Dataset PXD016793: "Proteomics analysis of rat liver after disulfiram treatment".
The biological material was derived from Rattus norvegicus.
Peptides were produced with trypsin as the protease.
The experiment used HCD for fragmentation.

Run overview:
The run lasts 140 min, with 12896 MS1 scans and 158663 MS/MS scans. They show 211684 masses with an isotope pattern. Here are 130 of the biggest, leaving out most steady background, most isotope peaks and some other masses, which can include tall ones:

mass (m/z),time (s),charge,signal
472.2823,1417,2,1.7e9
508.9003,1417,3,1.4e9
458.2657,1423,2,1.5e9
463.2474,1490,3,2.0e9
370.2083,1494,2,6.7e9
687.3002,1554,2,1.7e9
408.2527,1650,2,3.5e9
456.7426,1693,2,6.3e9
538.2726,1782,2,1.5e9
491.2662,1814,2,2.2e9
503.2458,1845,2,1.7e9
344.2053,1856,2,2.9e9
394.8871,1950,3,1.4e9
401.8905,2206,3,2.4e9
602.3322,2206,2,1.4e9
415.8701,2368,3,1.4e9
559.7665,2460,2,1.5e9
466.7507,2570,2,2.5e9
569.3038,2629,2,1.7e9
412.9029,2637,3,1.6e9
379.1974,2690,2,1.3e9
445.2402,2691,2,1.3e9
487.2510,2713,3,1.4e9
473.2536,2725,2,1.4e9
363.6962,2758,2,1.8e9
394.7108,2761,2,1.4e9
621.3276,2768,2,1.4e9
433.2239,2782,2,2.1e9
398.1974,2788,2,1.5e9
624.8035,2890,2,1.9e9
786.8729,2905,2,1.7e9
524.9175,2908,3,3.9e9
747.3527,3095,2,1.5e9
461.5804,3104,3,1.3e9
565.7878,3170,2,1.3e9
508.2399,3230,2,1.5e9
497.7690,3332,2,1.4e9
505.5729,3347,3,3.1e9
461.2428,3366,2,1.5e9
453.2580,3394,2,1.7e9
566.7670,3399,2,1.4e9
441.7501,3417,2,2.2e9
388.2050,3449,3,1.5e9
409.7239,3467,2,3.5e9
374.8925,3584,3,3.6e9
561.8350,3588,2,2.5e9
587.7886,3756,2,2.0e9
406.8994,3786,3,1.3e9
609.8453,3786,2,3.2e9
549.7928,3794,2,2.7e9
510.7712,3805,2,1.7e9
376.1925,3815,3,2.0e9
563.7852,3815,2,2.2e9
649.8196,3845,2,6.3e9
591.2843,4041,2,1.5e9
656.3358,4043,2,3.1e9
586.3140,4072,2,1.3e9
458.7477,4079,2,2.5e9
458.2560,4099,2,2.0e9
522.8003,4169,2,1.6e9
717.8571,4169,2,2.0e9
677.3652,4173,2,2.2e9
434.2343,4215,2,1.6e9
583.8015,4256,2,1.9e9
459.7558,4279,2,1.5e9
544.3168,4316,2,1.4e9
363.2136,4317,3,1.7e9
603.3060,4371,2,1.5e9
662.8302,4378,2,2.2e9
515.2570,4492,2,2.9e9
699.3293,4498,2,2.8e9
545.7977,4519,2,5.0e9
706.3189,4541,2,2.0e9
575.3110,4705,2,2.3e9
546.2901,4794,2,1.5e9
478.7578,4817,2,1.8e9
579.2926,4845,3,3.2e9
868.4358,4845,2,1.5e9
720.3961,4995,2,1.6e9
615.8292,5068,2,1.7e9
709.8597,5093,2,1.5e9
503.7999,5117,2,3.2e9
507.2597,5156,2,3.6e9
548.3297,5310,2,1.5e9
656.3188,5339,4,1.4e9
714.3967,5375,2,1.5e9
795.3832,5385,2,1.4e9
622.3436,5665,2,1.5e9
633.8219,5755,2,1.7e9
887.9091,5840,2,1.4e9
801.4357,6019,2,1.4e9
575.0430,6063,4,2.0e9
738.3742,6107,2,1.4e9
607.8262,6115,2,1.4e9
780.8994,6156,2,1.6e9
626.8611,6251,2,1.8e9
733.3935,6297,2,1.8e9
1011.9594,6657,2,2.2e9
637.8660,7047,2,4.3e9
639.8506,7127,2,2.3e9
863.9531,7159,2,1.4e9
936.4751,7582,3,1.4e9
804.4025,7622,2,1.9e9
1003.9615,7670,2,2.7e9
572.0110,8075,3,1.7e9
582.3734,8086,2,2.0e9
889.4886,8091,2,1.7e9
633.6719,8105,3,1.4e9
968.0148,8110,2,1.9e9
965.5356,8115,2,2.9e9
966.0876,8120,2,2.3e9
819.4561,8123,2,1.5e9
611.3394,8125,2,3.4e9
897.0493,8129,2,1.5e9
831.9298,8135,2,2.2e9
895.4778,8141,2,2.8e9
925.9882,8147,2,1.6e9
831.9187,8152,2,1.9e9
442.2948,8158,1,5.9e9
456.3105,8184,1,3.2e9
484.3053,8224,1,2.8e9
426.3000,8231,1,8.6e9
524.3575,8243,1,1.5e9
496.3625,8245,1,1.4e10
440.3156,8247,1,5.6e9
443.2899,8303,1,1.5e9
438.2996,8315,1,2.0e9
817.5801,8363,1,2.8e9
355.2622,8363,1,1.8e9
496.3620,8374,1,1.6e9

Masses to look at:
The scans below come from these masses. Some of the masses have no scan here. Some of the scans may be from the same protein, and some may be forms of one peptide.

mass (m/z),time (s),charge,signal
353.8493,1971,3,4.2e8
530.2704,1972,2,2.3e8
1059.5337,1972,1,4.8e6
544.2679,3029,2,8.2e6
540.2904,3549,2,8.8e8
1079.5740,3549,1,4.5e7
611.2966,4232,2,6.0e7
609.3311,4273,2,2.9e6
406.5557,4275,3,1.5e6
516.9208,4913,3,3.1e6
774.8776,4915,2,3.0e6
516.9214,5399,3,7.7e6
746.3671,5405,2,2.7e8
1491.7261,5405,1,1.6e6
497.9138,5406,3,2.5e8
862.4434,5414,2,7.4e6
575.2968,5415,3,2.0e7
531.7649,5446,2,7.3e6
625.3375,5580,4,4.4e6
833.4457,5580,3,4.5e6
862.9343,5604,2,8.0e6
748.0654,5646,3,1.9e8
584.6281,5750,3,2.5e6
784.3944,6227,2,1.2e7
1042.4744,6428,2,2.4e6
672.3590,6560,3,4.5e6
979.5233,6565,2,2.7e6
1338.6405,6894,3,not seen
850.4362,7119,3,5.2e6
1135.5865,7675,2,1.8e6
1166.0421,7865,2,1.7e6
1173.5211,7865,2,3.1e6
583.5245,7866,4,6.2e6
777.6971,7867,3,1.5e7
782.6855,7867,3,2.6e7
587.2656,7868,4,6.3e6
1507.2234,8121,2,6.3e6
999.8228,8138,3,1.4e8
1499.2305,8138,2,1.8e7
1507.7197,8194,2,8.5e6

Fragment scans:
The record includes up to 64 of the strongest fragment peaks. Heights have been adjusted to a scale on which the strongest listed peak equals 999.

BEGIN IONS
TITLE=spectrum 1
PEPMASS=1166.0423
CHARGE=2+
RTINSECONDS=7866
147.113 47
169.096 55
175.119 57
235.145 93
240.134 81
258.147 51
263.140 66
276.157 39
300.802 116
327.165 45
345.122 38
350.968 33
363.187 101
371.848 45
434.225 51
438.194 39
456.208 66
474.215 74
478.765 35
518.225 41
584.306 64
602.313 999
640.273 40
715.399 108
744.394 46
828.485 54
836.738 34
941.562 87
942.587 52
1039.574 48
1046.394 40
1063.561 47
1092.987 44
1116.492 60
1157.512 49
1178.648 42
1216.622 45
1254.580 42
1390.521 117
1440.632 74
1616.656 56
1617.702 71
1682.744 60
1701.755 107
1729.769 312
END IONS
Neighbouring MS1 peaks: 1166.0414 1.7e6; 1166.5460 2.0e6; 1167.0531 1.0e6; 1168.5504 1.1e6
Proposed peptides: {"VYEGSILEADC[Carbamidomethyl]DILIPAASEK plus a calcium ion in place of two protons (+37.947 Da), site not determined": "highly likely"}
Fragment assignments:
ion	m/z
y(1)	147.113
int PA	169.096
a(2)	235.145
int PAA	240.134
y(2)-H2O	258.147
b(2)	263.140
y(2)	276.157
int PAAS	327.165
y(3)	363.187
y(4)	434.225
int PAASE	456.208
b(5)-H2O	518.225
y(6)-H2O	584.306
y(6)	602.313
y(7)	715.399
b(7)-H2O	744.394
y(8)	828.485
y(9)	941.562
y(10)-NH3	1039.574
y(20)²⁺	1116.492
precursor-NH3²⁺	1157.512
y(11)	1216.622
b(12)	1390.521
y(13)	1440.632
b(14)	1616.656
y(15)	1682.744
b(15)	1729.769

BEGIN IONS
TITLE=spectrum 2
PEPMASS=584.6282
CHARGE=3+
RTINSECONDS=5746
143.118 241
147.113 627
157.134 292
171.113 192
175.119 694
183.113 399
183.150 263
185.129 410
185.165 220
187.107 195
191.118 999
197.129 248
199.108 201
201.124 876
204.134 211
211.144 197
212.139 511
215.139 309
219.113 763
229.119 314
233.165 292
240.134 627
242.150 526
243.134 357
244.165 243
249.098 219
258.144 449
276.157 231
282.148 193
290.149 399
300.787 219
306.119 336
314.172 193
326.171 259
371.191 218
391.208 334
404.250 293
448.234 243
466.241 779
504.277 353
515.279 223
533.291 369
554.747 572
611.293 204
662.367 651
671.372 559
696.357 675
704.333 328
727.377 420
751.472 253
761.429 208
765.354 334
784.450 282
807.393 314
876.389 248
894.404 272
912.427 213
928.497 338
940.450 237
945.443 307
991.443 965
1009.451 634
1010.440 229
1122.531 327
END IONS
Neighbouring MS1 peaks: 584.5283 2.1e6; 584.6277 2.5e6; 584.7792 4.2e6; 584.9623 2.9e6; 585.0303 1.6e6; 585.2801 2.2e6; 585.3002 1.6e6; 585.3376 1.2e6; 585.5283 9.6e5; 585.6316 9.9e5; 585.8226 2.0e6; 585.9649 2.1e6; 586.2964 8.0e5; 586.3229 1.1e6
Proposed peptides: {"HGGTIPVVPT[Formyl]AEFQDR": "highly likely"}
Fragment assignments:
ion	m/z
y(1)	175.119
b(6)²⁺	282.148
y(2)	290.149
int VPT[Formyl]	326.171
b(5)-H2O	448.234
b(5)	466.241
b(7)	662.367
b(8)	761.429
y(6)	765.354
y(7)-H2O	876.389
y(7)	894.404
y(8)	991.443

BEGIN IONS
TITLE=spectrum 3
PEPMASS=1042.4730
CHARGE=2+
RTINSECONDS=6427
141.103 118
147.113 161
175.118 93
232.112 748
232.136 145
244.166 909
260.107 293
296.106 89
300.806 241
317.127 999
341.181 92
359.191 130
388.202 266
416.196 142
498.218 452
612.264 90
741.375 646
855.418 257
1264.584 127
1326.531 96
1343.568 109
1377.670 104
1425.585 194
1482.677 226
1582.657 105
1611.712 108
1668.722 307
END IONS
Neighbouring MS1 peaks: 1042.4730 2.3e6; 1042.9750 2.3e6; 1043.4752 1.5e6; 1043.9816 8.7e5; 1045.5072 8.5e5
Proposed peptides: {"C[Carbamidomethyl]VGVGESD[Dehydrated]GSIWNPDGIDPK": "about even", "C[Carbamidomethyl]VGVGES[Dehydrated]DGSIWNPDGIDPK": "less likely", "C[Carbamidomethyl]VGVGESDGS[Dehydrated]IWNPDGIDPK": "less likely"}
Fragment assignments (first sequence):
ion	m/z
y(1)	147.113
a(2)	232.112
y(2)	244.166
b(2)	260.107
b(3)	317.127
y(3)-H2O	341.181
y(3)	359.191
a(4)	388.202
b(4)	416.196
int PDGID	498.218
y(7)	741.375
y(8)	855.418
b(13)-NH3	1326.531
b(13)	1343.568
y(14)	1482.677
y(15)	1611.712
y(16)	1668.722

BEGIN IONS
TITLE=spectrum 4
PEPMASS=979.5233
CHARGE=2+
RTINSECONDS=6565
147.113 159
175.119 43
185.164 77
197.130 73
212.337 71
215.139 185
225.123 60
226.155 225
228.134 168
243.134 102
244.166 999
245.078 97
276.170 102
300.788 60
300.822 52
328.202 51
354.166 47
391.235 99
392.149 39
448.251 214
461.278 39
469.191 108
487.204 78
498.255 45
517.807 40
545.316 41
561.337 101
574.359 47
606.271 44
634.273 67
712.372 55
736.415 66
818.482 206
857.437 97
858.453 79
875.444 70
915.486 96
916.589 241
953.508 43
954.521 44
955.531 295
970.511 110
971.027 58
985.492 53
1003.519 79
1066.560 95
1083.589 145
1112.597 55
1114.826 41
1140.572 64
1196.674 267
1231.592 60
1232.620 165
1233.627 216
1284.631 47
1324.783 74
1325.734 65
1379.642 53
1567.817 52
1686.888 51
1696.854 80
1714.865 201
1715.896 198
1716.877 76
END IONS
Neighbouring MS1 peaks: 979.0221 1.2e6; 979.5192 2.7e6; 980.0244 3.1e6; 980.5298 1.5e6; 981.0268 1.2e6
Proposed peptides: {"ELEDFKLQHGSILGFPK": "almost certain"}
Fragment assignments:
ion	m/z
y(1)	147.113
a(2)	215.139
b(2)-H2O	225.123
y(2)-H2O	226.155
b(2)	243.134
y(2)	244.166
int ED	245.078
int FK	276.170
b(3)-H2O	354.166
y(3)	391.235
y(4)	448.251
b(4)-H2O	469.191
b(4)	487.204
y(5)	561.337
b(5)	634.273
y(13)²⁺	736.415
y(8)	818.482
b(7)-H2O	857.437
y(15)²⁺	858.453
b(7)	875.444
y(9)	955.531
precursor-H2O²⁺	970.511
precursor-NH3²⁺	971.027
b(8)-H2O	985.492
b(8)	1003.519
y(10)-NH3	1066.560
y(10)	1083.589
b(9)	1140.572
y(11)	1196.674
b(11)	1284.631
y(12)	1324.783
b(14)	1567.817
a(15)	1686.888
b(15)-H2O	1696.854
b(15)	1714.865
y(15)	1715.896

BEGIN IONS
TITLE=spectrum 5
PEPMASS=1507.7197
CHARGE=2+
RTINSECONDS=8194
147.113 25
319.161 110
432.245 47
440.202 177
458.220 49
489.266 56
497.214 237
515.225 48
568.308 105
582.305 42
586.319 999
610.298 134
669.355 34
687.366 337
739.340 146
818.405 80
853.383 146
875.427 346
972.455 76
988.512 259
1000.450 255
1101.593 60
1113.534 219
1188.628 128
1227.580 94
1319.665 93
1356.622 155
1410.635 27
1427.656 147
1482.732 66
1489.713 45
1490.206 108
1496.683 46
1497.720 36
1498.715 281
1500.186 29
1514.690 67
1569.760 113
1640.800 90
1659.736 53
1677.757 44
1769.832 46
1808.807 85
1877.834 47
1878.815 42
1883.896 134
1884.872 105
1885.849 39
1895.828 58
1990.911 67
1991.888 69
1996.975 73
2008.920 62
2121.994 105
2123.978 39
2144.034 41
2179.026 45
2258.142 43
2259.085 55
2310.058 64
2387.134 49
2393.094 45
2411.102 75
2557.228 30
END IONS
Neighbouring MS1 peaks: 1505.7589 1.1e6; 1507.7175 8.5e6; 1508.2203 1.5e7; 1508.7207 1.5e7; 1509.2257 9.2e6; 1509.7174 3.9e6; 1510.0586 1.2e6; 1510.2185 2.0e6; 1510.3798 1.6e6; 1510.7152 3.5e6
Proposed peptides: {"GVFH[Oxidation]GIENFINEASYMSILGMTPGLGDK isolated at M+1": "almost certain"}
Fragment assignments:
ion	m/z
y(1)	147.113
y(3)	319.161
y(4)	432.245
y(5)	489.266
y(6)-H2O	568.308
y(6)	586.319
y(7)-H2O	669.355
y(7)	687.366
y(8)	818.405
b(8)-NH3	853.383
y(9)	875.427
y(10)	988.512
b(9)-NH3	1000.450
y(11)	1101.593
b(10)-NH3	1113.534
y(12)	1188.628
b(11)-NH3	1227.580
y(13)	1319.665
b(12)-NH3	1356.622
b(13)-NH3	1427.656
y(14)	1482.732
precursor-NH3²⁺	1498.715
b(14)-NH3	1514.690
y(15)	1569.760
y(16)	1640.800
b(15)-NH3	1677.757
y(17)	1769.832
b(16)-NH3	1808.807
y(18)	1883.896
b(17)-NH3	1895.828
y(19)	1996.975
b(18)-NH3	2008.920
b(19)-NH3	2121.994
y(20)	2144.034
b(20)-NH3	2179.026
b(21)-NH3	2310.058
y(22)	2387.134
b(22)-NH3	2411.102
y(24)	2557.228

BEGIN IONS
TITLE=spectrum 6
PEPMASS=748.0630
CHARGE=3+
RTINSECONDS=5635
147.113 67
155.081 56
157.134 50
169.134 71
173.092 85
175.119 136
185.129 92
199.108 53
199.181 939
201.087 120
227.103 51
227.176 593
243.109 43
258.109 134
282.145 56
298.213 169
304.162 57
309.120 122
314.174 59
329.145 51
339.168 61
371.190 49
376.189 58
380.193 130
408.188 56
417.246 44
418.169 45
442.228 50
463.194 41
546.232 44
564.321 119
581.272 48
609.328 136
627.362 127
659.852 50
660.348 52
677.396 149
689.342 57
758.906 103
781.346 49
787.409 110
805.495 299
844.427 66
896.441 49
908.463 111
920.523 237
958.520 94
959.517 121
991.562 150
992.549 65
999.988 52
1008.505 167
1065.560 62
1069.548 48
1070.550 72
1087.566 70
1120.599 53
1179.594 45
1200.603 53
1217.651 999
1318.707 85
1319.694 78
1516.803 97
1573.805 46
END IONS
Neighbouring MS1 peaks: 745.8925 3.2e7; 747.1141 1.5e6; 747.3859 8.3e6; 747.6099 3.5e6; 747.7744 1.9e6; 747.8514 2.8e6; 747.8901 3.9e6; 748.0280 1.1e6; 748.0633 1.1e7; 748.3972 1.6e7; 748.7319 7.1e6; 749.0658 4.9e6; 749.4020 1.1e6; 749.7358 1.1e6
Proposed peptides: {"IIAEGANGPTTPEADKIFLER": "almost certain"}
Fragment assignments:
ion	m/z
int GP	155.081
int IA-CO	157.134
int AE-CO	173.092
y(1)	175.119
int IA	185.129
int PT	199.108
a(2)	199.181
int AE	201.087
int PE	227.103
b(2)	227.176
int GAN	243.109
int AEG	258.109
b(3)	298.213
y(2)	304.162
int IAE	314.174
int AEGA	329.145
int IAEG	371.190
y(3)	417.246
y(4)	564.321
y(10)²⁺	609.328
y(11)²⁺	659.852
y(11)²⁺ 13C	660.348
y(5)	677.396
y(13)²⁺	758.906
y(14)²⁺	787.409
y(6)	805.495
y(15)²⁺	844.427
y(17)²⁺	908.463
y(7)	920.523
y(8)	991.562
y(19)-NH3²⁺	999.988
y(19)²⁺	1008.505
y(9)	1120.599
y(10)	1217.651
y(11)	1318.707
y(13)	1516.803
y(14)	1573.805

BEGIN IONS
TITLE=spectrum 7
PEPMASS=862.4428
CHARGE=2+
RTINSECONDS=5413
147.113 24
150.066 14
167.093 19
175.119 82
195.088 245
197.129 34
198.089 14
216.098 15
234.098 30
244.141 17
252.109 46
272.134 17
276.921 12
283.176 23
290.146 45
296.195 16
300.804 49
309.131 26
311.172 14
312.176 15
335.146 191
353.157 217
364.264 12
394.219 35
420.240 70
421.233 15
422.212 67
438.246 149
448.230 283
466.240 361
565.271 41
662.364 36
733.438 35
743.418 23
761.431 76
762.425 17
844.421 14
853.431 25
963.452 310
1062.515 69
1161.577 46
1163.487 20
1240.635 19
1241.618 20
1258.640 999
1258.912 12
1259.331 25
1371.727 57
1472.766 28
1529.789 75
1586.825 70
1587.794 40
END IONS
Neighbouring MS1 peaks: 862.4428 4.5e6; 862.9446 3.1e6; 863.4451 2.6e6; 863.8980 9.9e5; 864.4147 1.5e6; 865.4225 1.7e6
Compared with scan 2, the neutral mass is about 27.99 Da lighter. Recurring here: scan 2's b(5), b(7), b(8), y(1) and y(2). Shifted by that mass: that scan's y(8) to 963.452.
Proposed peptides: {"HGGTIPVVPTAEFQDR": "almost certain"}
Fragment assignments:
ion	m/z
a(2)	167.093
y(1)	175.119
b(2)	195.088
int PV	197.129
int GGT-H2O	198.089
int GGT	216.098
b(3)-H2O	234.098
b(3)	252.109
y(2)-H2O	272.134
y(2)	290.146
int PVV	296.195
b(4)-H2O	335.146
b(4)	353.157
a(5)	438.246
b(5)-H2O	448.230
b(5)	466.240
y(4)	565.271
b(7)	662.364
a(8)	733.438
b(8)-H2O	743.418
b(8)	761.431
precursor-H2O²⁺	853.431
y(8)	963.452
y(9)	1062.515
y(11)-H2O	1240.635
y(11)-NH3	1241.618
y(11)	1258.640
y(12)	1371.727
y(13)	1472.766
y(14)	1529.789
y(15)	1586.825

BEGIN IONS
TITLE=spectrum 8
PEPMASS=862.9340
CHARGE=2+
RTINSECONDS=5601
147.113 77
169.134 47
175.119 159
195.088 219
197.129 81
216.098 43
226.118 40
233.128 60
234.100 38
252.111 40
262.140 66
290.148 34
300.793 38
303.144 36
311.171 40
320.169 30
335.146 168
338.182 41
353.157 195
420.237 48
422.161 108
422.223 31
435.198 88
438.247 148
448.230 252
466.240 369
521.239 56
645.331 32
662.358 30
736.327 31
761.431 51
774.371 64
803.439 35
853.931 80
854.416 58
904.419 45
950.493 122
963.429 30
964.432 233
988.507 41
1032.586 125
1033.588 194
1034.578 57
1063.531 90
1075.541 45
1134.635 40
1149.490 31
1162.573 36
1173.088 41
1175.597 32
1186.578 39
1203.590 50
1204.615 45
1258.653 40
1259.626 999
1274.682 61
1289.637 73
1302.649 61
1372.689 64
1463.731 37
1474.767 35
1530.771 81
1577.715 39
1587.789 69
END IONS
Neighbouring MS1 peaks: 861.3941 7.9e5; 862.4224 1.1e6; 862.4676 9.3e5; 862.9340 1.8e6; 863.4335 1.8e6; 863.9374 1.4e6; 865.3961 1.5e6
Against scan 7, this peptide measures about 0.98 Da heavier. The peaks in common include scan 7's b(2), b(3), b(4), b(5), b(7), b(8), y(1) and y(2). Moved by the same mass: that scan's y(8) to 964.432, y(11) to 1259.626, y(12) to 1372.689, y(14) to 1530.771, y(15) to 1587.789.
Proposed peptides: {"HGGTIPVVPTAEFQ[Deamidated]DR": "highly likely"}
Fragment assignments:
ion	m/z
int PV-CO	169.134
y(1)	175.119
b(2)	195.088
int PV	197.129
int GGT	216.098
b(3)-H2O	234.100
b(3)	252.111
y(2)	290.148
b(4)-H2O	335.146
b(4)	353.157
a(5)	438.247
b(5)-H2O	448.230
b(5)	466.240
b(7)	662.358
b(8)	761.431
precursor-H2O²⁺	853.931
precursor-NH3²⁺	854.416
y(8)	964.432
y(10)	1162.573
y(11)	1259.626
y(12)	1372.689
y(14)	1530.771
y(15)	1587.789

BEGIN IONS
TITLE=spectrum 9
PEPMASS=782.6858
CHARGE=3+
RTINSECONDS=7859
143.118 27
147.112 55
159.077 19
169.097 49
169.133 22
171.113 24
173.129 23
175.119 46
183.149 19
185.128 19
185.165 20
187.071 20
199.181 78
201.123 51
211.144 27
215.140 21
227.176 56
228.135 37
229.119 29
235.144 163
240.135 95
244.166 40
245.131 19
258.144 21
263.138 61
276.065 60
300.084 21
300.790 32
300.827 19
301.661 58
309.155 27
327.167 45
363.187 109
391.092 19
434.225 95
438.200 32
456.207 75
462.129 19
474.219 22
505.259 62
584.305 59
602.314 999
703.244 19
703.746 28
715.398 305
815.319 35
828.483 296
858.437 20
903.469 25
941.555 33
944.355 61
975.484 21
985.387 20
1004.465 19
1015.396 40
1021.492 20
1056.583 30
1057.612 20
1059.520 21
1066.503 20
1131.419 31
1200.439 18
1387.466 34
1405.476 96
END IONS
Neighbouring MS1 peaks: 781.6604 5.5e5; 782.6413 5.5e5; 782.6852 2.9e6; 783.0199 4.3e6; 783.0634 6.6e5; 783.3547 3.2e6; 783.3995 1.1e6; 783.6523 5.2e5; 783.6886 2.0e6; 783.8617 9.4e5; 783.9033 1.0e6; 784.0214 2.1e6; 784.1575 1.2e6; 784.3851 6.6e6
Against scan 1, the neutral mass is about 14.97 Da heavier. Recurring here: scan 1's b(2), y(1), y(3), y(4), y(6), y(7), y(8) and y(9). Moved by the same mass: that scan's b(12) to 1405.476.
Proposed peptides: {"VYEGSILEADC[Carbamidomethyl]DILIPAASEK + an iron(III) ion in place of three protons (+52.911 Da) (site open)": "highly likely"}
Fragment assignments:
ion	m/z
y(1)	147.112
int AS	159.077
int PA	169.097
int SI-CO	173.129
int IP-CO	183.149
int AD	187.071
int IL-CO	199.181
int SI	201.123
int IP	211.144
int IL	227.176
int DI	229.119
a(2)	235.144
int PAA	240.135
b(2)-H2O	245.131
y(2)-H2O	258.144
b(2)	263.138
int DC[Carbamidomethyl]	276.065
y(6)²⁺	301.661
int PAAS	327.167
y(3)	363.187
int DC[Carbamidomethyl]D	391.092
y(4)	434.225
int PAASE	456.207
int ADC[Carbamidomethyl]D	462.129
y(5)	505.259
y(6)-H2O	584.305
y(6)	602.314
y(7)	715.398
b(7)	815.319
y(8)	828.483
y(9)	941.555
b(8)	944.355
b(9)	1015.396
y(10)	1056.583
b(12)-H2O	1387.466
b(12)	1405.476

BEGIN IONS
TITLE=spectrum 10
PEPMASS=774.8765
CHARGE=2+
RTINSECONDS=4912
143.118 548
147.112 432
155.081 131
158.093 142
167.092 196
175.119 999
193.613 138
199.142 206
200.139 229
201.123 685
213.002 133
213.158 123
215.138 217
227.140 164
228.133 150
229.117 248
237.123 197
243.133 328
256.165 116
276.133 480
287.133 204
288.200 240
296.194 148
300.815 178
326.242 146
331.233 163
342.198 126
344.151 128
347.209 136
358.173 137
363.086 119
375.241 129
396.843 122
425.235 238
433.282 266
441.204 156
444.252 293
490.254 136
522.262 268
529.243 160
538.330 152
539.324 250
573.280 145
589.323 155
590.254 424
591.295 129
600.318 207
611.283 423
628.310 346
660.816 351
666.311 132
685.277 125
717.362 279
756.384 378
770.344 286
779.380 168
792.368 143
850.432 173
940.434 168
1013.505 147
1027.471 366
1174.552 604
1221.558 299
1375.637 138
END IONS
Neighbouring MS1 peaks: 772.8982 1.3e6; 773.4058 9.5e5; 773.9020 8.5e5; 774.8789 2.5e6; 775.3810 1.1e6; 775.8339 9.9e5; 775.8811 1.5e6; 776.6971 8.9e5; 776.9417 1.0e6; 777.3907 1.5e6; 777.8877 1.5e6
Proposed peptides: {"DIVH[Carbamidomethyl]SGLAYTMER": "highly likely"}
Fragment assignments:
ion	m/z
y(1)-NH3	158.093
y(1)	175.119
a(2)	201.123
b(2)	229.117
y(2)-NH3	287.133
b(4)	522.262
b(5)-H2O	591.295
y(10)²⁺	611.283
y(11)²⁺	660.816
b(6)	666.311
y(12)²⁺	717.362
y(6)	770.344
b(8)	850.432
y(8)	940.434
b(9)	1013.505
y(9)	1027.471
y(10)	1221.558

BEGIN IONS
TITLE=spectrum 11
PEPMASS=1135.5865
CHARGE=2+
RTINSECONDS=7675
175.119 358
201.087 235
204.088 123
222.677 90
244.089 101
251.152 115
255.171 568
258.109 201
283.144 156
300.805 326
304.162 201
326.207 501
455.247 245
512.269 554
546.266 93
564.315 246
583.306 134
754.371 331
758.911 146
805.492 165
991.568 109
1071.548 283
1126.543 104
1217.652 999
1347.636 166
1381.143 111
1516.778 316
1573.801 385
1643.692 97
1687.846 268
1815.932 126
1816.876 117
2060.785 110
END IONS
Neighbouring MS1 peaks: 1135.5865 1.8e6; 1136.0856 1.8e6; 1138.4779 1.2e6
Against scan 6, this peptide measures about 27.99 Da heavier. Recurring here: scan 6's y(2), y(4), y(6), y(8), y(10), y(13), y(13)²⁺ and y(14). Shifted by that mass: scan 6's b(2) to 255.171, b(3) to 326.207.
Proposed peptides: {"[Formyl]-IIAEGANGPTTPEADKIFLER": "highly likely"}
Fragment assignments:
ion	m/z
y(1)	175.119
int AE	201.087
b(2)	255.171
int AEG	258.109
y(2)	304.162
b(3)	326.207
b(4)	455.247
b(5)	512.269
y(4)	564.315
b(6)	583.306
b(8)	754.371
y(13)²⁺	758.911
y(6)	805.492
y(8)	991.568
y(10)	1217.652
y(13)	1516.778
y(14)	1573.801
y(15)	1687.846
y(17)	1815.932

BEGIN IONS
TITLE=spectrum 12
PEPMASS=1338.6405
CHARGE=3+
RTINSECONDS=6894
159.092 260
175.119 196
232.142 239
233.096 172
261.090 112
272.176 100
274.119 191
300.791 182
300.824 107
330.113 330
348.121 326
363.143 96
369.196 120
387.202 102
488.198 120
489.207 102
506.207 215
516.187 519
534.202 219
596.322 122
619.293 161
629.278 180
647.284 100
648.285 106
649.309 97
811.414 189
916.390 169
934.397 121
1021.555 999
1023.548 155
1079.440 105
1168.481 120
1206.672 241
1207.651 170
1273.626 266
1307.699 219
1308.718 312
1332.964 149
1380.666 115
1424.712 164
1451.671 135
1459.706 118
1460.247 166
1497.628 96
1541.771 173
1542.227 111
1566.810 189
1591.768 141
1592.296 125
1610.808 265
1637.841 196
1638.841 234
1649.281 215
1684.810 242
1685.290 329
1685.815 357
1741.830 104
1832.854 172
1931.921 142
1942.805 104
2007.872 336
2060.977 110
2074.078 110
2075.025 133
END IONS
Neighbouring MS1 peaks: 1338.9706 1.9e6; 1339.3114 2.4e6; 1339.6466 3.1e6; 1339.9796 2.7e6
Proposed peptides: {"EMSWIADTYASTIGHYDINAHAC[Carbamidomethyl]VTGKPISQGGIHGR": "highly likely"}
Fragment assignments:
ion	m/z
immonium W	159.092
y(1)	175.119
y(2)	232.142
a(2)	233.096
b(2)	261.090
int SW	274.119
b(3)-H2O	330.113
b(3)	348.121
y(3)	369.196
int SWI	387.202
a(4)	506.207
b(4)-H2O	516.187
b(4)	534.202
y(6)	596.322
a(5)	619.293
b(5)-H2O	629.278
b(5)	647.284
y(8)	811.414
b(8)-H2O	916.390
b(8)	934.397
y(10)	1021.555
b(9)-H2O	1079.440
b(10)	1168.481
y(12)	1206.672
y(13)	1307.699
precursor-NH3³⁺	1332.964
b(13)-H2O	1451.671
y(15)	1566.810
y(16)	1637.841
y(16) 13C	1638.841

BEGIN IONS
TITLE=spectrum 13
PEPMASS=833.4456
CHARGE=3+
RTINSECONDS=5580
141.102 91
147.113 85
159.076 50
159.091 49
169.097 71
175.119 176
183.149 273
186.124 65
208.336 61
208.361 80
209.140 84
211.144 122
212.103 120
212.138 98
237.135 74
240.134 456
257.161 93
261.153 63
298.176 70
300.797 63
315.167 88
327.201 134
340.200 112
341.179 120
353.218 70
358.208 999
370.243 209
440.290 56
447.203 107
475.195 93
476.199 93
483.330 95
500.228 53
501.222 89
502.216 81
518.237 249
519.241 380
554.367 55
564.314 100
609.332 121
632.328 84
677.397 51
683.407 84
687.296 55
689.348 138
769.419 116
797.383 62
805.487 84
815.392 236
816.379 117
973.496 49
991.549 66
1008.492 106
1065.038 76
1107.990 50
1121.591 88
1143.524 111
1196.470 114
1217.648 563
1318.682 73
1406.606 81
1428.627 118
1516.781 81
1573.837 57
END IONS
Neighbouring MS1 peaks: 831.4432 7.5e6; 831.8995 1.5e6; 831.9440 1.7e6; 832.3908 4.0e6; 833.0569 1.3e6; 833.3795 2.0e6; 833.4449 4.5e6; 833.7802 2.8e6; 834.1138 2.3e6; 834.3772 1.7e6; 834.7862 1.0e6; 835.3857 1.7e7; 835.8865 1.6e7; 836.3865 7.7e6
Proposed peptides: {"AK[Carbamidomethyl]IIAEGANGPTTPEADKIFLER": "less likely", "[Carbamidomethyl]-AKIIAEGANGPTTPEADKIFLER": "less likely"}
Fragment assignments (first sequence):
ion	m/z
y(1)	175.119
b(2)-NH3	240.134
b(2)	257.161
int ADK	315.167
b(3)-NH3	353.218
b(3)	370.243
b(4)	483.330
b(5)	554.367
y(4)	564.314
y(10)²⁺	609.332
b(13)-H2O²⁺	632.328
y(5)	677.397
b(6)	683.407
y(6)	805.487
y(8)	991.549
y(19)²⁺	1008.492
y(20)²⁺	1065.038
y(21)²⁺	1121.591
y(10)	1217.648
y(11)	1318.682
y(13)	1516.781
y(14)	1573.837

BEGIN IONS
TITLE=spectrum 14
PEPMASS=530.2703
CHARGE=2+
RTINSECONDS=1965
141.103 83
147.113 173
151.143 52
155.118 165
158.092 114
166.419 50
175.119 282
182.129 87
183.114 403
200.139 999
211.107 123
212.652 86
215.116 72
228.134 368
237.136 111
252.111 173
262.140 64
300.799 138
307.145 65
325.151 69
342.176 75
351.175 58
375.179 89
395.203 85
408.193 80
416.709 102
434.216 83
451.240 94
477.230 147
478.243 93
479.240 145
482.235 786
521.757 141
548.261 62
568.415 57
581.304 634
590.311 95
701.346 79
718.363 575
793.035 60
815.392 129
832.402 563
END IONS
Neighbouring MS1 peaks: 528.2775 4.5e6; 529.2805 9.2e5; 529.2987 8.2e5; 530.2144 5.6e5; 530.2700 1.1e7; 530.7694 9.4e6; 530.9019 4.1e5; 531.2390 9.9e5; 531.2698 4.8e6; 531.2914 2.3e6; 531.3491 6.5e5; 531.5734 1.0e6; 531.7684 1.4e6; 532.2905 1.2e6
Proposed peptides: {"NLNHVSYGR": "almost certain"}
Fragment assignments:
ion	m/z
y(1)-NH3	158.092
y(1)	175.119
a(2)	200.139
b(2)-NH3	211.107
y(2)-NH3	215.116
b(2)	228.134
int HV	237.136
int NH	252.111
b(3)-NH3	325.151
b(3)	342.176
y(6)-NH3²⁺	351.175
y(3)	395.203
y(7)-NH3²⁺	408.193
y(7)²⁺	416.709
a(4)	451.240
b(4)	479.240
y(4)	482.235
precursor-NH3²⁺	521.757
y(5)	581.304
y(6)	718.363
y(7)	832.402

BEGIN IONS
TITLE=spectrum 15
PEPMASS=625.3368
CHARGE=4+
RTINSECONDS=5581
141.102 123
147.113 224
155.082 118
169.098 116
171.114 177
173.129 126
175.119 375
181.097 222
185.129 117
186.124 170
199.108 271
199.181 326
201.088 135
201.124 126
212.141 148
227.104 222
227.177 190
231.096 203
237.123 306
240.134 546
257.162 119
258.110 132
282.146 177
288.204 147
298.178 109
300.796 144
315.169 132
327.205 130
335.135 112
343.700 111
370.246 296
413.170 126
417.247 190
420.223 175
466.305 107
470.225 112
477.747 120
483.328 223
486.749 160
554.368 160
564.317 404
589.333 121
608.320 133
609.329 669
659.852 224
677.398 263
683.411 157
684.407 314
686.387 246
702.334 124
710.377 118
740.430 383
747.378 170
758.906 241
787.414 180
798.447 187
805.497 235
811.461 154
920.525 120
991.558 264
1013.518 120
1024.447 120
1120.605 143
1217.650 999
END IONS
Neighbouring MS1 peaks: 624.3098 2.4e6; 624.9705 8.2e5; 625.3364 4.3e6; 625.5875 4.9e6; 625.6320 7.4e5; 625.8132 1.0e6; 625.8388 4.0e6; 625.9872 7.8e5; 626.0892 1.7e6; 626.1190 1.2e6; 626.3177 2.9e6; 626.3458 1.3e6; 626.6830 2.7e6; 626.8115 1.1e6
Compared with scan 6, this peptide measures about 256.15 Da heavier. Shared peaks include scan 6's y(7), y(8), y(9), y(10), y(10)²⁺, y(11)²⁺, y(13)²⁺ and y(14)²⁺. Moved by the same mass: that scan's b(2) to 483.328 (b(4) here), b(3) to 554.368 (b(5) here).
Proposed peptides: {"[Carbamidomethyl]-AKIIAEGANGPTTPEADKIFLER": "about even", "AK[Carbamidomethyl]IIAEGANGPTTPEADKIFLER": "less likely"}
Fragment assignments (first sequence):
ion	m/z
int GP	155.082
int PT-CO	171.114
y(1)	175.119
int PT-H2O	181.097
int IA	185.129
int PT	199.108
int II-CO	199.181
int AE	201.088
int PE	227.104
int II	227.177
b(2)-NH3	240.134
b(2)	257.162
int AEG	258.110
int ADK	315.169
b(3)	370.246
int PEAD	413.170
y(3)	417.247
b(4)-NH3	466.305
b(4)	483.328
b(5)	554.368
y(4)	564.317
y(10)²⁺	609.329
y(11)²⁺	659.852
y(5)	677.398
b(6)	683.411
y(12)²⁺	710.377
b(7)	740.430
y(13)²⁺	758.906
y(14)²⁺	787.414
y(6)	805.497
b(8)	811.461
y(7)	920.525
y(8)	991.558
y(9)	1120.605
y(10)	1217.650

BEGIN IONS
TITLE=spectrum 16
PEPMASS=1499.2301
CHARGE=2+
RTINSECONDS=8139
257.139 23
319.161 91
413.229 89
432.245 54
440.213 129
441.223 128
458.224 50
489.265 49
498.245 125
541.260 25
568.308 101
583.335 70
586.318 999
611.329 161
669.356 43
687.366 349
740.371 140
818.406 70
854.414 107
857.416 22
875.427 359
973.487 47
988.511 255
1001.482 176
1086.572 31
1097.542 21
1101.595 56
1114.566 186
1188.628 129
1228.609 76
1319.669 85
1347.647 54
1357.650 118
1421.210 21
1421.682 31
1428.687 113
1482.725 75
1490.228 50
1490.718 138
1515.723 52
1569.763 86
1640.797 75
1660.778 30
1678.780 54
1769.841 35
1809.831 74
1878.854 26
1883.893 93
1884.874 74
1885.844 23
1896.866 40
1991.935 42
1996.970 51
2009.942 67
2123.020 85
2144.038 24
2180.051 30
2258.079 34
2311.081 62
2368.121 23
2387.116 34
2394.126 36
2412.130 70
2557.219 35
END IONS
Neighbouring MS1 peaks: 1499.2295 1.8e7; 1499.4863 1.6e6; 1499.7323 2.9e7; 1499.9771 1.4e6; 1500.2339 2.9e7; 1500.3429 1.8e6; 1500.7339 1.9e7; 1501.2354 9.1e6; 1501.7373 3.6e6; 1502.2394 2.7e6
Proposed peptides: {"GVFHGIENFINEASYMSILGMTPGLGDK": "almost certain"}
Fragment assignments:
ion	m/z
y(3)	319.161
a(4)	413.229
y(4)	432.245
int PGLGD	440.213
b(4)	441.223
y(5)	489.265
b(5)	498.245
y(6)-H2O	568.308
a(6)	583.335
y(6)	586.318
b(6)	611.329
y(7)-H2O	669.356
y(7)	687.366
b(7)	740.371
y(8)	818.406
b(8)	854.414
y(9)-H2O	857.416
y(9)	875.427
a(9)	973.487
y(10)	988.511
b(9)	1001.482
a(10)	1086.572
b(10)-NH3	1097.542
y(11)	1101.595
b(10)	1114.566
y(12)	1188.628
b(11)	1228.609
y(13)	1319.669
y(25)²⁺	1347.647
b(12)	1357.650
b(13)	1428.687
y(14)	1482.725
precursor-H2O²⁺	1490.228
precursor-NH3²⁺	1490.718
b(14)	1515.723
y(15)	1569.763
y(16)	1640.797
b(15)-H2O	1660.778
b(15)	1678.780
y(17)	1769.841
b(16)	1809.831
b(17)-H2O	1878.854
y(18)	1883.893
b(17)	1896.866
b(18)-H2O	1991.935
y(19)	1996.970
b(18)	2009.942
b(19)	2123.020
y(20)	2144.038
b(20)	2180.051
y(21)	2258.079
b(21)	2311.081
y(22)	2387.116
b(22)-H2O	2394.126
b(22)	2412.130
y(24)	2557.219

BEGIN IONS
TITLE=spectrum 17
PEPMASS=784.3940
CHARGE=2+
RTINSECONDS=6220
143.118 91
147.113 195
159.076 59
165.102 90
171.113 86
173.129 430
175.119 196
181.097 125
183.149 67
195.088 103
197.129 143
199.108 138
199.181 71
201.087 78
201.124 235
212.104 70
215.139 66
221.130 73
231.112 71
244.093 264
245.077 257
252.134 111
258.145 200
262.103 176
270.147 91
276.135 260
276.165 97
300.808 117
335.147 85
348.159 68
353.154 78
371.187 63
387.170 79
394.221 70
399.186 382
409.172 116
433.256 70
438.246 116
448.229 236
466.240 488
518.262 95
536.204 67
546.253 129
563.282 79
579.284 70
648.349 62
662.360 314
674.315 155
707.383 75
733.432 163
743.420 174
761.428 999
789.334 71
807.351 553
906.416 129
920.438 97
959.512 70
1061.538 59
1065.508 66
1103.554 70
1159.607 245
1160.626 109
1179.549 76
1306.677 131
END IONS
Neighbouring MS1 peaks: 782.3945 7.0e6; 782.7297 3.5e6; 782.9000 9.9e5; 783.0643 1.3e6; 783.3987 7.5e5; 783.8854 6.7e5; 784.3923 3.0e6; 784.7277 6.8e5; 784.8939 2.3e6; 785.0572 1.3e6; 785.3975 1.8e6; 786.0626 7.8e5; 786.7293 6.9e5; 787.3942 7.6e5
Compared with scan 7, the neutral mass is about 156.10 Da lighter. The peaks in common include scan 7's b(2), b(4), b(5), b(7) and b(8). Moved by the same mass: that scan's y(4) to 409.172 (y(3) here), y(8) to 807.351 (y(7) here), y(9) to 906.416 (y(8) here).
Proposed peptides: {"HGGTIPVVPTAEFQD": "almost certain"}
Fragment assignments:
ion	m/z
int GT	159.076
int PT-CO	171.113
int PT-H2O	181.097
b(2)	195.088
int PV	197.129
int PT	199.108
int AE	201.087
int TI	215.139
y(2)-H2O	244.093
y(2)-NH3	245.077
y(2)	262.103
int FQ	276.135
b(4)-H2O	335.147
b(4)	353.154
int PTAE	399.186
y(3)	409.172
a(5)	438.246
b(5)-H2O	448.229
b(5)	466.240
int PTAEF	546.253
b(7)	662.360
int PTAEFQ	674.315
a(8)	733.432
b(8)-H2O	743.420
b(8)	761.428
y(7)-H2O	789.334
y(7)	807.351
y(8)	906.416
b(12)	1159.607
b(13)	1306.677

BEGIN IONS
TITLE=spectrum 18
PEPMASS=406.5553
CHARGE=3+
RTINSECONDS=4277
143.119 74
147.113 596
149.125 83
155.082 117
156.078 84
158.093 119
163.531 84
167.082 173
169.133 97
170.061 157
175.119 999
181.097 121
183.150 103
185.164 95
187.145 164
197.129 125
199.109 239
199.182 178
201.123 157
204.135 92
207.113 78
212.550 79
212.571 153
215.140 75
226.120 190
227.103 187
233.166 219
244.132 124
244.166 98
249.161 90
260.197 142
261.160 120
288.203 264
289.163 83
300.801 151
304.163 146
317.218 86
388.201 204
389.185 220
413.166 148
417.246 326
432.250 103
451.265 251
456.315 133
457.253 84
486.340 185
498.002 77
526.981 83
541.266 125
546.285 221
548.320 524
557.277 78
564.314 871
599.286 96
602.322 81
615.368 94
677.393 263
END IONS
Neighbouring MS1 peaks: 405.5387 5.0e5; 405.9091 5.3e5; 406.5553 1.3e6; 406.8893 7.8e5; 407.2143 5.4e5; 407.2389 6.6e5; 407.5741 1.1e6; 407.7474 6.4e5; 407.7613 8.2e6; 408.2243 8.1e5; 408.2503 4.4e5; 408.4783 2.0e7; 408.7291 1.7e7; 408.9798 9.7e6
Compared with scan 6, this peptide measures about 1024.52 Da lighter. Shared peaks include scan 6's y(1), y(2), y(3), y(4) and y(5).
Proposed peptides: {"PEADKIFLER": "almost certain"}
Fragment assignments:
ion	m/z
y(1)-NH3	158.093
y(1)	175.119
a(2)	199.109
b(2)	227.103
y(2)	304.163
b(4)	413.166
y(3)	417.246
b(5)	541.266
y(4)	564.314
y(5)	677.393

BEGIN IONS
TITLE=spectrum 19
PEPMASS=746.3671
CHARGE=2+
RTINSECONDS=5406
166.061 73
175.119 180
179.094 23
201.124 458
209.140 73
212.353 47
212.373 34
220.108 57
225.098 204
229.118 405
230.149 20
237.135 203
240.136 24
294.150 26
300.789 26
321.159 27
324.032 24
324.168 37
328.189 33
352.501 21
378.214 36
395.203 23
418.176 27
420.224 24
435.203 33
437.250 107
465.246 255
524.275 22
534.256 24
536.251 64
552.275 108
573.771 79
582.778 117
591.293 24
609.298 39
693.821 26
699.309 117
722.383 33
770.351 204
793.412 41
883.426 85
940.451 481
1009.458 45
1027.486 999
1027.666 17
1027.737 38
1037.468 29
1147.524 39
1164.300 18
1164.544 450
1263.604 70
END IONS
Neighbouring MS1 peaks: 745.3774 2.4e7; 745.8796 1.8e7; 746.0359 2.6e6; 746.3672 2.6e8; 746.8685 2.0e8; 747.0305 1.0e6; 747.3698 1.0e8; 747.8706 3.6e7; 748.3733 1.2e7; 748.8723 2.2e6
Compared with scan 10, the neutral mass is about 57.02 Da lighter. The peaks in common include that scan's b(2), y(1), y(6), y(8) and y(9). Shifted by that mass, divided by the ion's charge: scan 10's b(4) to 465.246, b(6) to 609.298, b(8) to 793.412, y(10) to 1164.544, y(10)²⁺ to 582.778.
Proposed peptides: {"DIVHSGLAYTMER": "almost certain"}
Fragment assignments:
ion	m/z
y(1)	175.119
a(2)	201.124
int VH-CO	209.140
int HS	225.098
b(2)	229.118
int VH	237.135
int VHS	324.168
b(3)	328.189
int HSGL	395.203
y(3)-NH3	418.176
y(3)	435.203
a(4)	437.250
b(4)	465.246
y(4)	536.251
b(5)	552.275
y(10)-H2O²⁺	573.771
y(10)²⁺	582.778
b(6)-H2O	591.293
b(6)	609.298
y(5)	699.309
b(7)	722.383
y(6)	770.351
b(8)	793.412
y(7)	883.426
y(8)	940.451
y(9)-H2O	1009.458
y(9)	1027.486
y(10)-NH3	1147.524
y(10)	1164.544
y(11)	1263.604

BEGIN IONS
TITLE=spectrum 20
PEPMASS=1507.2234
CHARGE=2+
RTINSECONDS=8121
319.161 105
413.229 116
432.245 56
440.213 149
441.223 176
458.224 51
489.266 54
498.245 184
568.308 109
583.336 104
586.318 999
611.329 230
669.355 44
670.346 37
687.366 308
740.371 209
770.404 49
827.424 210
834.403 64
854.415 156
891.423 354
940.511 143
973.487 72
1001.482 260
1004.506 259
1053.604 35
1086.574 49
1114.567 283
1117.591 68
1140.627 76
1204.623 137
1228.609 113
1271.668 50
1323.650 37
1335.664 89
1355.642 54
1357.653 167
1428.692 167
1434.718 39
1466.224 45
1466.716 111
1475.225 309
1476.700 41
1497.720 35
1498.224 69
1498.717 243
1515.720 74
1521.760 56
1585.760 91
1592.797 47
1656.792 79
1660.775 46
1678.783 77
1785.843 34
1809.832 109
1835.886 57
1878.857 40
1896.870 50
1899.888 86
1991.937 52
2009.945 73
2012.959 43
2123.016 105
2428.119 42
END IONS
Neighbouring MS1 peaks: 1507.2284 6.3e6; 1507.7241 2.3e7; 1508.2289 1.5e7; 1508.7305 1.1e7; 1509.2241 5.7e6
Relative to scan 16, the neutral mass is about 15.99 Da heavier. The peaks in common include scan 16's b(17), b(18), b(19), y(3), y(4), y(5), y(6) and y(7). Shifted by that mass: that scan's b(22) to 2428.119, y(8) to 834.403, y(9) to 891.423, y(10) to 1004.506, y(11) to 1117.591.
Proposed peptides: {"GVFHGIENFINEASYMSILGM[Oxidation]TPGLGDK": "almost certain"}
Fragment assignments:
ion	m/z
y(3)	319.161
a(4)	413.229
y(4)	432.245
int PGLGD	440.213
b(4)	441.223
y(5)	489.266
b(5)	498.245
y(6)-H2O	568.308
a(6)	583.336
y(6)	586.318
b(6)	611.329
y(7)-H2O	669.355
y(7)-NH3	670.346
y(7)	687.366
b(7)	740.371
y(8)-CH4SO	770.404
y(9)-CH4SO	827.424
y(8)	834.403
b(8)	854.415
y(9)	891.423
y(10)-CH4SO	940.511
a(9)	973.487
b(9)	1001.482
y(10)	1004.506
a(10)	1086.574
b(10)	1114.567
y(11)	1117.591
y(12)-CH4SO	1140.627
y(12)	1204.623
b(11)	1228.609
y(13)-CH4SO	1271.668
y(25)-CH4SO²⁺	1323.650
y(13)	1335.664
y(25)²⁺	1355.642
b(12)	1357.653
b(13)	1428.692
precursor-CH4SO²⁺	1475.225
b(14)-H2O	1497.720
precursor-H2O²⁺	1498.224
y(14)	1498.717
b(14)	1515.720
y(15)-CH4SO	1521.760
y(15)	1585.760
y(16)-CH4SO	1592.797
y(16)	1656.792
b(15)-H2O	1660.775
b(15)	1678.783
y(17)	1785.843
b(16)	1809.832
y(18)-CH4SO	1835.886
b(17)-H2O	1878.857
b(17)	1896.870
y(18)	1899.888
b(18)-H2O	1991.937
b(18)	2009.945
y(19)	2012.959
b(19)	2123.016
b(22)	2428.119

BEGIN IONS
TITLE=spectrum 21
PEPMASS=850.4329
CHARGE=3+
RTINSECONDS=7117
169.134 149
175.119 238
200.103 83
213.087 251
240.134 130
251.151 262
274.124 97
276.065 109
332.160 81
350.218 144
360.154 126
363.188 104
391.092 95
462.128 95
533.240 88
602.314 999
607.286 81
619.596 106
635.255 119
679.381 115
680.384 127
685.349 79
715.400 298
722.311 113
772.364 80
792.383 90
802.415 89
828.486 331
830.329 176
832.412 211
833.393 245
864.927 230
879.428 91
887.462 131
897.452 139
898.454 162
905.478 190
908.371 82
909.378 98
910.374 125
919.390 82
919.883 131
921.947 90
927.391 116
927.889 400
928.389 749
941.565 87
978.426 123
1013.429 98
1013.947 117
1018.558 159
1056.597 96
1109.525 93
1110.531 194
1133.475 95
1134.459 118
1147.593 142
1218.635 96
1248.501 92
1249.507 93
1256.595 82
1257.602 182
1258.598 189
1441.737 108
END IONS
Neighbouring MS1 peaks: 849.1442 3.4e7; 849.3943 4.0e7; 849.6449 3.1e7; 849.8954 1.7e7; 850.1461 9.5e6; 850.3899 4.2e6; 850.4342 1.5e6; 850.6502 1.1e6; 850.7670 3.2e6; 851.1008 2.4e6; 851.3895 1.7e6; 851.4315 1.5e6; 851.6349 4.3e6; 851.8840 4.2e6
Compared with scan 9, this peptide measures about 203.24 Da heavier. Shared peaks include scan 9's y(3), y(6), y(7), y(8), y(9) and y(10). Moved by the same mass: that scan's b(7) to 1018.558 (b(9) here), b(8) to 1147.593 (b(10) here), b(9) to 1218.635 (b(11) here).
Proposed peptides: {"AK[Carbamidomethyl]VYEGSILEADC[Carbamidomethyl]DILIPAASEK": "about even", "[Carbamidomethyl]-AKVYEGSILEADC[Carbamidomethyl]DILIPAASEK": "less likely"}
Fragment assignments (first sequence):
ion	m/z
b(2)-NH3	240.134
y(3)	363.188
int DC[Carbamidomethyl]D	391.092
int ADC[Carbamidomethyl]D	462.128
y(6)	602.314
y(7)	715.400
b(7)	792.383
y(8)	828.486
b(8)-H2O	887.462
b(8)	905.478
y(9)	941.565
b(9)	1018.558
y(10)	1056.597
b(10)	1147.593
b(11)	1218.635

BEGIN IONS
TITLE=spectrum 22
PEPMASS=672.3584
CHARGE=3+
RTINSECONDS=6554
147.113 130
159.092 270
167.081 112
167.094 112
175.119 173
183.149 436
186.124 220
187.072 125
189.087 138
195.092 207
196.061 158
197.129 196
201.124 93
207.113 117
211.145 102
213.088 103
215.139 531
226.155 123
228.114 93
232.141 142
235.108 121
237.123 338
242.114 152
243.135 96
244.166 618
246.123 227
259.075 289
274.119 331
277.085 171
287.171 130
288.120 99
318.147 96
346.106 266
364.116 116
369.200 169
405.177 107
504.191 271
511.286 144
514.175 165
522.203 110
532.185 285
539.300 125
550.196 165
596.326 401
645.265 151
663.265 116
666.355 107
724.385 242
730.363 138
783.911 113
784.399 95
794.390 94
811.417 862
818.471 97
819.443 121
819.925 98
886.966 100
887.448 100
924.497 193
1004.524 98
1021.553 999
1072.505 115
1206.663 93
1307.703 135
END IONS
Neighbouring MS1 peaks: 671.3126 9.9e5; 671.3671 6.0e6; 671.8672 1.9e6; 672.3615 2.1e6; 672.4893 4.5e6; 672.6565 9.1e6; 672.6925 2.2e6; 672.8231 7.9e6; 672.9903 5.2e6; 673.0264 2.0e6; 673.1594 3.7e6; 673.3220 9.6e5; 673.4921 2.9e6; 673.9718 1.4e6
Proposed peptides: {"ELEDFKLQH[Carbamidomethyl]GSILGFPK": "less likely", "ELEDFK[Carbamidomethyl]LQHGSILGFPK": "less likely"}
Fragment assignments (first sequence):
ion	m/z
y(1)	147.113
a(2)	215.139
y(2)-H2O	226.155
b(2)	243.135
y(2)	244.166
precursor-H2O³⁺	666.355
b(13)²⁺	784.399
y(8)	818.471
y(15)²⁺	886.966

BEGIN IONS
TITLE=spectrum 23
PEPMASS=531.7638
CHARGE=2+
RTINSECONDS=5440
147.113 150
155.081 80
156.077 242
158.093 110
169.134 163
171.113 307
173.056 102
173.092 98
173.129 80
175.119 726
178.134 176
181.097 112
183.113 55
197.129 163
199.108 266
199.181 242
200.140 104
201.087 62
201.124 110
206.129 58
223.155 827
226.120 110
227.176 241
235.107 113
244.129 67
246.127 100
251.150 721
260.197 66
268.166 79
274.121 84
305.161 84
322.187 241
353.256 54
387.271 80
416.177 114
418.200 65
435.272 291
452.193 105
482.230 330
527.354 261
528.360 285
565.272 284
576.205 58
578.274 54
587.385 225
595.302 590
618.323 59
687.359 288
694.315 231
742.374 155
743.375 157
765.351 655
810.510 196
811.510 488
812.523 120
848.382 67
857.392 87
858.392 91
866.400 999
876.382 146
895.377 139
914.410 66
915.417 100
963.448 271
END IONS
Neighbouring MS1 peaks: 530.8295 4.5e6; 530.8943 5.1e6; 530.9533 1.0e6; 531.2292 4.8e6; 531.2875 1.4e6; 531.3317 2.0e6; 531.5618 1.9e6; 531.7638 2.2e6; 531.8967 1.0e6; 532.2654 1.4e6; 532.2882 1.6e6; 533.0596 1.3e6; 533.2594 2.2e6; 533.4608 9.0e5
Compared with scan 7, the neutral mass is about 661.36 Da lighter. Shared peaks include that scan's y(1), y(4) and y(8).
Proposed peptides: {"VPTAEFQDR": "almost certain"}
Fragment assignments:
ion	m/z
y(1)-NH3	158.093
a(2)	169.134
y(1)	175.119
b(2)	197.129
y(3)	418.200
y(8)²⁺	482.230
y(4)	565.272
y(5)	694.315
y(6)	765.351
y(7)-H2O	848.382
y(7)	866.400
y(8)	963.448

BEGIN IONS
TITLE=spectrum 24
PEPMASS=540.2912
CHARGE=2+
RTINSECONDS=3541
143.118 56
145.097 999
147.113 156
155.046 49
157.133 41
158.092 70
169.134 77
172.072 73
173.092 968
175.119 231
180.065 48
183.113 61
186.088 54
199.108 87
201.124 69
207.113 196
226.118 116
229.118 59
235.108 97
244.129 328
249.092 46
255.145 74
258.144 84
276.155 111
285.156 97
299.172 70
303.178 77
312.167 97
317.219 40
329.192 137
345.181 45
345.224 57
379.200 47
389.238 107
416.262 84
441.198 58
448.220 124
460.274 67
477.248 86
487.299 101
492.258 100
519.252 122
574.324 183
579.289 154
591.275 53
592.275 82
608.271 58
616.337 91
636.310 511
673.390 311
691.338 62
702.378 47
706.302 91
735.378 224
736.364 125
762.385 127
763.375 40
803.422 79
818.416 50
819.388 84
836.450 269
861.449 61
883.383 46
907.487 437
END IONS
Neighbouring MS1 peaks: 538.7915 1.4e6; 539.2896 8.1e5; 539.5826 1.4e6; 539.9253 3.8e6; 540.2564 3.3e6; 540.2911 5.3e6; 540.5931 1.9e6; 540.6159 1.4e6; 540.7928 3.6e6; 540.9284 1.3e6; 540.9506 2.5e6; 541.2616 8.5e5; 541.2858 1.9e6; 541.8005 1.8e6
Proposed peptides: {"TAAYVNAIEK": "almost certain"}
Fragment assignments:
ion	m/z
a(2)	145.097
y(1)	147.113
int NA-CO	158.092
b(2)	173.092
int NA	186.088
int AY-CO	207.113
b(3)-H2O	226.118
int AY	235.108
b(3)	244.129
y(2)-H2O	258.144
y(2)	276.155
int VNA	285.156
int NAI	299.172
y(3)	389.238
int AYVN	448.220
y(4)	460.274
y(5)	574.324
y(6)	673.390
b(7)	691.338
y(7)	836.450
y(8)	907.487
Looks chimeric with: IDKTDYM[Oxidation]VGSYGPR (3+), giving y(1) 175.119, b(2) 229.118, y(3) 329.192, y(4) 492.258, y(5) 579.289, y(6) 636.310, y(7) 735.378, b(7) 883.383

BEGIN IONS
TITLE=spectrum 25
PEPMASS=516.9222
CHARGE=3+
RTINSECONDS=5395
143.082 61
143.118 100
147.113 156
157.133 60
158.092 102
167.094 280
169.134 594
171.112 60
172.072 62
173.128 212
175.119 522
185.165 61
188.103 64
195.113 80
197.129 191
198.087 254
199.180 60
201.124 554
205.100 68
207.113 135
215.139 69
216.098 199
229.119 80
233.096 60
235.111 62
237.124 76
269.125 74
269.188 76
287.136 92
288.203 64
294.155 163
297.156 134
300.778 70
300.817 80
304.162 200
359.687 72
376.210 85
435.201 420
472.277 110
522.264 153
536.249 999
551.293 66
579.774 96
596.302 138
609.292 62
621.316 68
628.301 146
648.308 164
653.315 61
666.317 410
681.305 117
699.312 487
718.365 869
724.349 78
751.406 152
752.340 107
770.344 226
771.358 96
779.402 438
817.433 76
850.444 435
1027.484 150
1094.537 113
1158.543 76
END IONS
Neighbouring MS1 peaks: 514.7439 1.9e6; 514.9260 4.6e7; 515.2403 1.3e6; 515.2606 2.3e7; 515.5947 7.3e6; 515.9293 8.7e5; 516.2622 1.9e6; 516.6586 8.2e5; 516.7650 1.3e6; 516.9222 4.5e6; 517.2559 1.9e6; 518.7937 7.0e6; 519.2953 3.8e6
The same neutral mass as scan 10, at another charge, but 8 min later. Shared peaks include scan 10's b(2), b(4), b(6), b(8), y(1), y(6) and y(9).
Proposed peptides: {"DIVH[Carbamidomethyl]SGLAYTMER": "about even", "[Carbamidomethyl]-DIVHSGLAYTMER": "less likely"}
Fragment assignments (first sequence):
ion	m/z
int GL-CO	143.118
y(1)-NH3	158.092
int GL	171.112
y(1)	175.119
a(2)	201.124
int TM-CO	205.100
b(2)	229.119
int TM	233.096
y(2)-NH3	287.136
int VH[Carbamidomethyl]	294.155
y(2)	304.162
y(3)	435.201
b(4)	522.264
y(4)	536.249
b(5)	609.292
b(6)-H2O	648.308
b(6)	666.317
y(5)-H2O	681.305
y(5)	699.312
a(7)	751.406
y(6)-H2O	752.340
y(6)	770.344
b(7)	779.402
b(8)	850.444
y(9)	1027.484

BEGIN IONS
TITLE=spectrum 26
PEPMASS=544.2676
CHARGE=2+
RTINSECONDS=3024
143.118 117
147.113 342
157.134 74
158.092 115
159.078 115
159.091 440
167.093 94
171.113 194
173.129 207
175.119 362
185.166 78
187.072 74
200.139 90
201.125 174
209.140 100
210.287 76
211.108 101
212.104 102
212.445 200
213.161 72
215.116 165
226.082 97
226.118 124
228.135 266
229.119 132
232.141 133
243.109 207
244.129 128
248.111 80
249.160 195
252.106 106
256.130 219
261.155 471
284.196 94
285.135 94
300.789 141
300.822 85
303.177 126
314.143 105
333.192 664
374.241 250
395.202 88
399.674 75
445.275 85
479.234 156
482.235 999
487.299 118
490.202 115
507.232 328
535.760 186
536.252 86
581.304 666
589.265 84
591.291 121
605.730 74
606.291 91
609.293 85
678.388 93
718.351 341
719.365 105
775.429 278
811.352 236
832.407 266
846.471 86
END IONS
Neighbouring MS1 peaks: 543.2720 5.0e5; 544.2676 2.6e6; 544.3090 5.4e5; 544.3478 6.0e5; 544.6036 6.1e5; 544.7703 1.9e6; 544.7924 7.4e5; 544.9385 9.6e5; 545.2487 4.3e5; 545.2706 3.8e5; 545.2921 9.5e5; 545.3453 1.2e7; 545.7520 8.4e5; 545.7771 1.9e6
Compared with scan 14, this peptide measures about 27.99 Da heavier. Recurring here: that scan's y(1), y(3), y(4), y(5) and y(7). Moved by the same mass: scan 14's b(2) to 256.130, b(4) to 507.232.
Proposed peptides: {"[Formyl]-NLNHVSYGR": "highly likely"}
Fragment assignments:
ion	m/z
y(1)-NH3	158.092
y(1)	175.119
y(2)-NH3	215.116
a(2)	228.135
y(2)	232.141
b(2)	256.130
y(3)	395.202
a(4)	479.234
y(4)	482.235
b(4)-NH3	490.202
b(4)	507.232
precursor-NH3²⁺	535.760
y(5)	581.304
y(7)	832.407

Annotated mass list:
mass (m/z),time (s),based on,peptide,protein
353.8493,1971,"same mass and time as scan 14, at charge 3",NLNHVSYGR,Glud1
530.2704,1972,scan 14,NLNHVSYGR,Glud1
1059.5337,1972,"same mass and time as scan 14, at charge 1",NLNHVSYGR,Glud1
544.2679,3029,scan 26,[Formyl]-NLNHVSYGR,Glud1
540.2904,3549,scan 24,TAAYVNAIEK,Glud1
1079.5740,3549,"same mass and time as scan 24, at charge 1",TAAYVNAIEK,Glud1
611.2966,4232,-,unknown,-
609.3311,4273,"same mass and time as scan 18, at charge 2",PEADKIFLER,Glud1
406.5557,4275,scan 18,PEADKIFLER,Glud1
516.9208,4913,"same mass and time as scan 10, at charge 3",DIVH[Carbamidomethyl]SGLAYTMER,Glud1
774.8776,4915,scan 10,DIVH[Carbamidomethyl]SGLAYTMER,Glud1
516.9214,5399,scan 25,DIVH[Carbamidomethyl]SGLAYTMER (uncertain),"Glud1, if the peptide is right"
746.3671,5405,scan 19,DIVHSGLAYTMER,Glud1
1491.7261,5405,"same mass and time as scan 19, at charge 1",DIVHSGLAYTMER,Glud1
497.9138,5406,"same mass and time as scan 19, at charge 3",DIVHSGLAYTMER,Glud1
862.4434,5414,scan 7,HGGTIPVVPTAEFQDR,Glud1
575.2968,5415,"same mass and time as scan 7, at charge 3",HGGTIPVVPTAEFQDR,Glud1
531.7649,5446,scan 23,VPTAEFQDR,Glud1
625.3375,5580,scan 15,[Carbamidomethyl]-AKIIAEGANGPTTPEADKIFLER (uncertain),"Glud1, if the peptide is right"
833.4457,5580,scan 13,AK[Carbamidomethyl]IIAEGANGPTTPEADKIFLER (only a guess),"Glud1, if the peptide is right"
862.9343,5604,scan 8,HGGTIPVVPTAEFQ[Deamidated]DR,Glud1
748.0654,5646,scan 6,IIAEGANGPTTPEADKIFLER,Glud1
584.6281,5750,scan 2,HGGTIPVVPT[Formyl]AEFQDR,Glud1
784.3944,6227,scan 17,HGGTIPVVPTAEFQD,Glud1
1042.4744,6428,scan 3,C[Carbamidomethyl]VGVGESD[Dehydrated]GSIWNPDGIDPK (site uncertain),Glud1
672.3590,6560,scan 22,ELEDFKLQH[Carbamidomethyl]GSILGFPK (only a guess),"Glud1, if the peptide is right"
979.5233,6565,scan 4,ELEDFKLQHGSILGFPK,Glud1
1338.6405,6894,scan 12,EMSWIADTYASTIGHYDINAHAC[Carbamidomethyl]VTGKPISQGGIHGR,Glud1
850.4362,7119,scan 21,AK[Carbamidomethyl]VYEGSILEADC[Carbamidomethyl]DILIPAASEK (uncertain),"Glud1, if the peptide is right"
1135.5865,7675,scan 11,[Formyl]-IIAEGANGPTTPEADKIFLER,Glud1
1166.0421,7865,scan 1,"VYEGSILEADC[Carbamidomethyl]DILIPAASEK and a calcium ion in place of two protons (+37.947 Da), position not fixed by the fragments",Glud1
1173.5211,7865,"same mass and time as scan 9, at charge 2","VYEGSILEADC[Carbamidomethyl]DILIPAASEK, carrying an iron(III) ion in place of three protons (+52.911 Da) at an undetermined site",Glud1
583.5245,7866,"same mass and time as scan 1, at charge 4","VYEGSILEADC[Carbamidomethyl]DILIPAASEK, carrying a calcium ion in place of two protons (+37.947 Da) at an undetermined site",Glud1
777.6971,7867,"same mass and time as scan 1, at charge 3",VYEGSILEADC[Carbamidomethyl]DILIPAASEK with a calcium ion in place of two protons (+37.947 Da); the site is not settled,Glud1
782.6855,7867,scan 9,VYEGSILEADC[Carbamidomethyl]DILIPAASEK with an iron(III) ion in place of three protons (+52.911 Da) (unlocalised),Glud1
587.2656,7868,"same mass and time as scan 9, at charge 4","VYEGSILEADC[Carbamidomethyl]DILIPAASEK and an iron(III) ion in place of three protons (+52.911 Da), position not fixed by the fragments",Glud1
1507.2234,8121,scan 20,GVFHGIENFINEASYMSILGM[Oxidation]TPGLGDK,Glud1
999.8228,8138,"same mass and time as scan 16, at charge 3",GVFHGIENFINEASYMSILGMTPGLGDK,Glud1
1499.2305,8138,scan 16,GVFHGIENFINEASYMSILGMTPGLGDK,Glud1
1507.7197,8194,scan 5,GVFH[Oxidation]GIENFINEASYMSILGMTPGLGDK isolated at M+1,Glud1

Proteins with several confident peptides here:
- Scans 1, 2, 3, 4, 5, 6, 7, 8, 9, 10, 11, 12, 14, 16, 17, 18, 19, 20, 23, 24 and 26: 13 peptides of Glutamate dehydrogenase 1, mitochondrial (Glud1, P10860). These scans cover residues 232-268, 275-302, 327-363, 366-386, 400-420, 445-453, 481-496, 504-516 and 536-545 of its 558 residues. Scans 13, 15, 21, 22 and 25 may belong here too.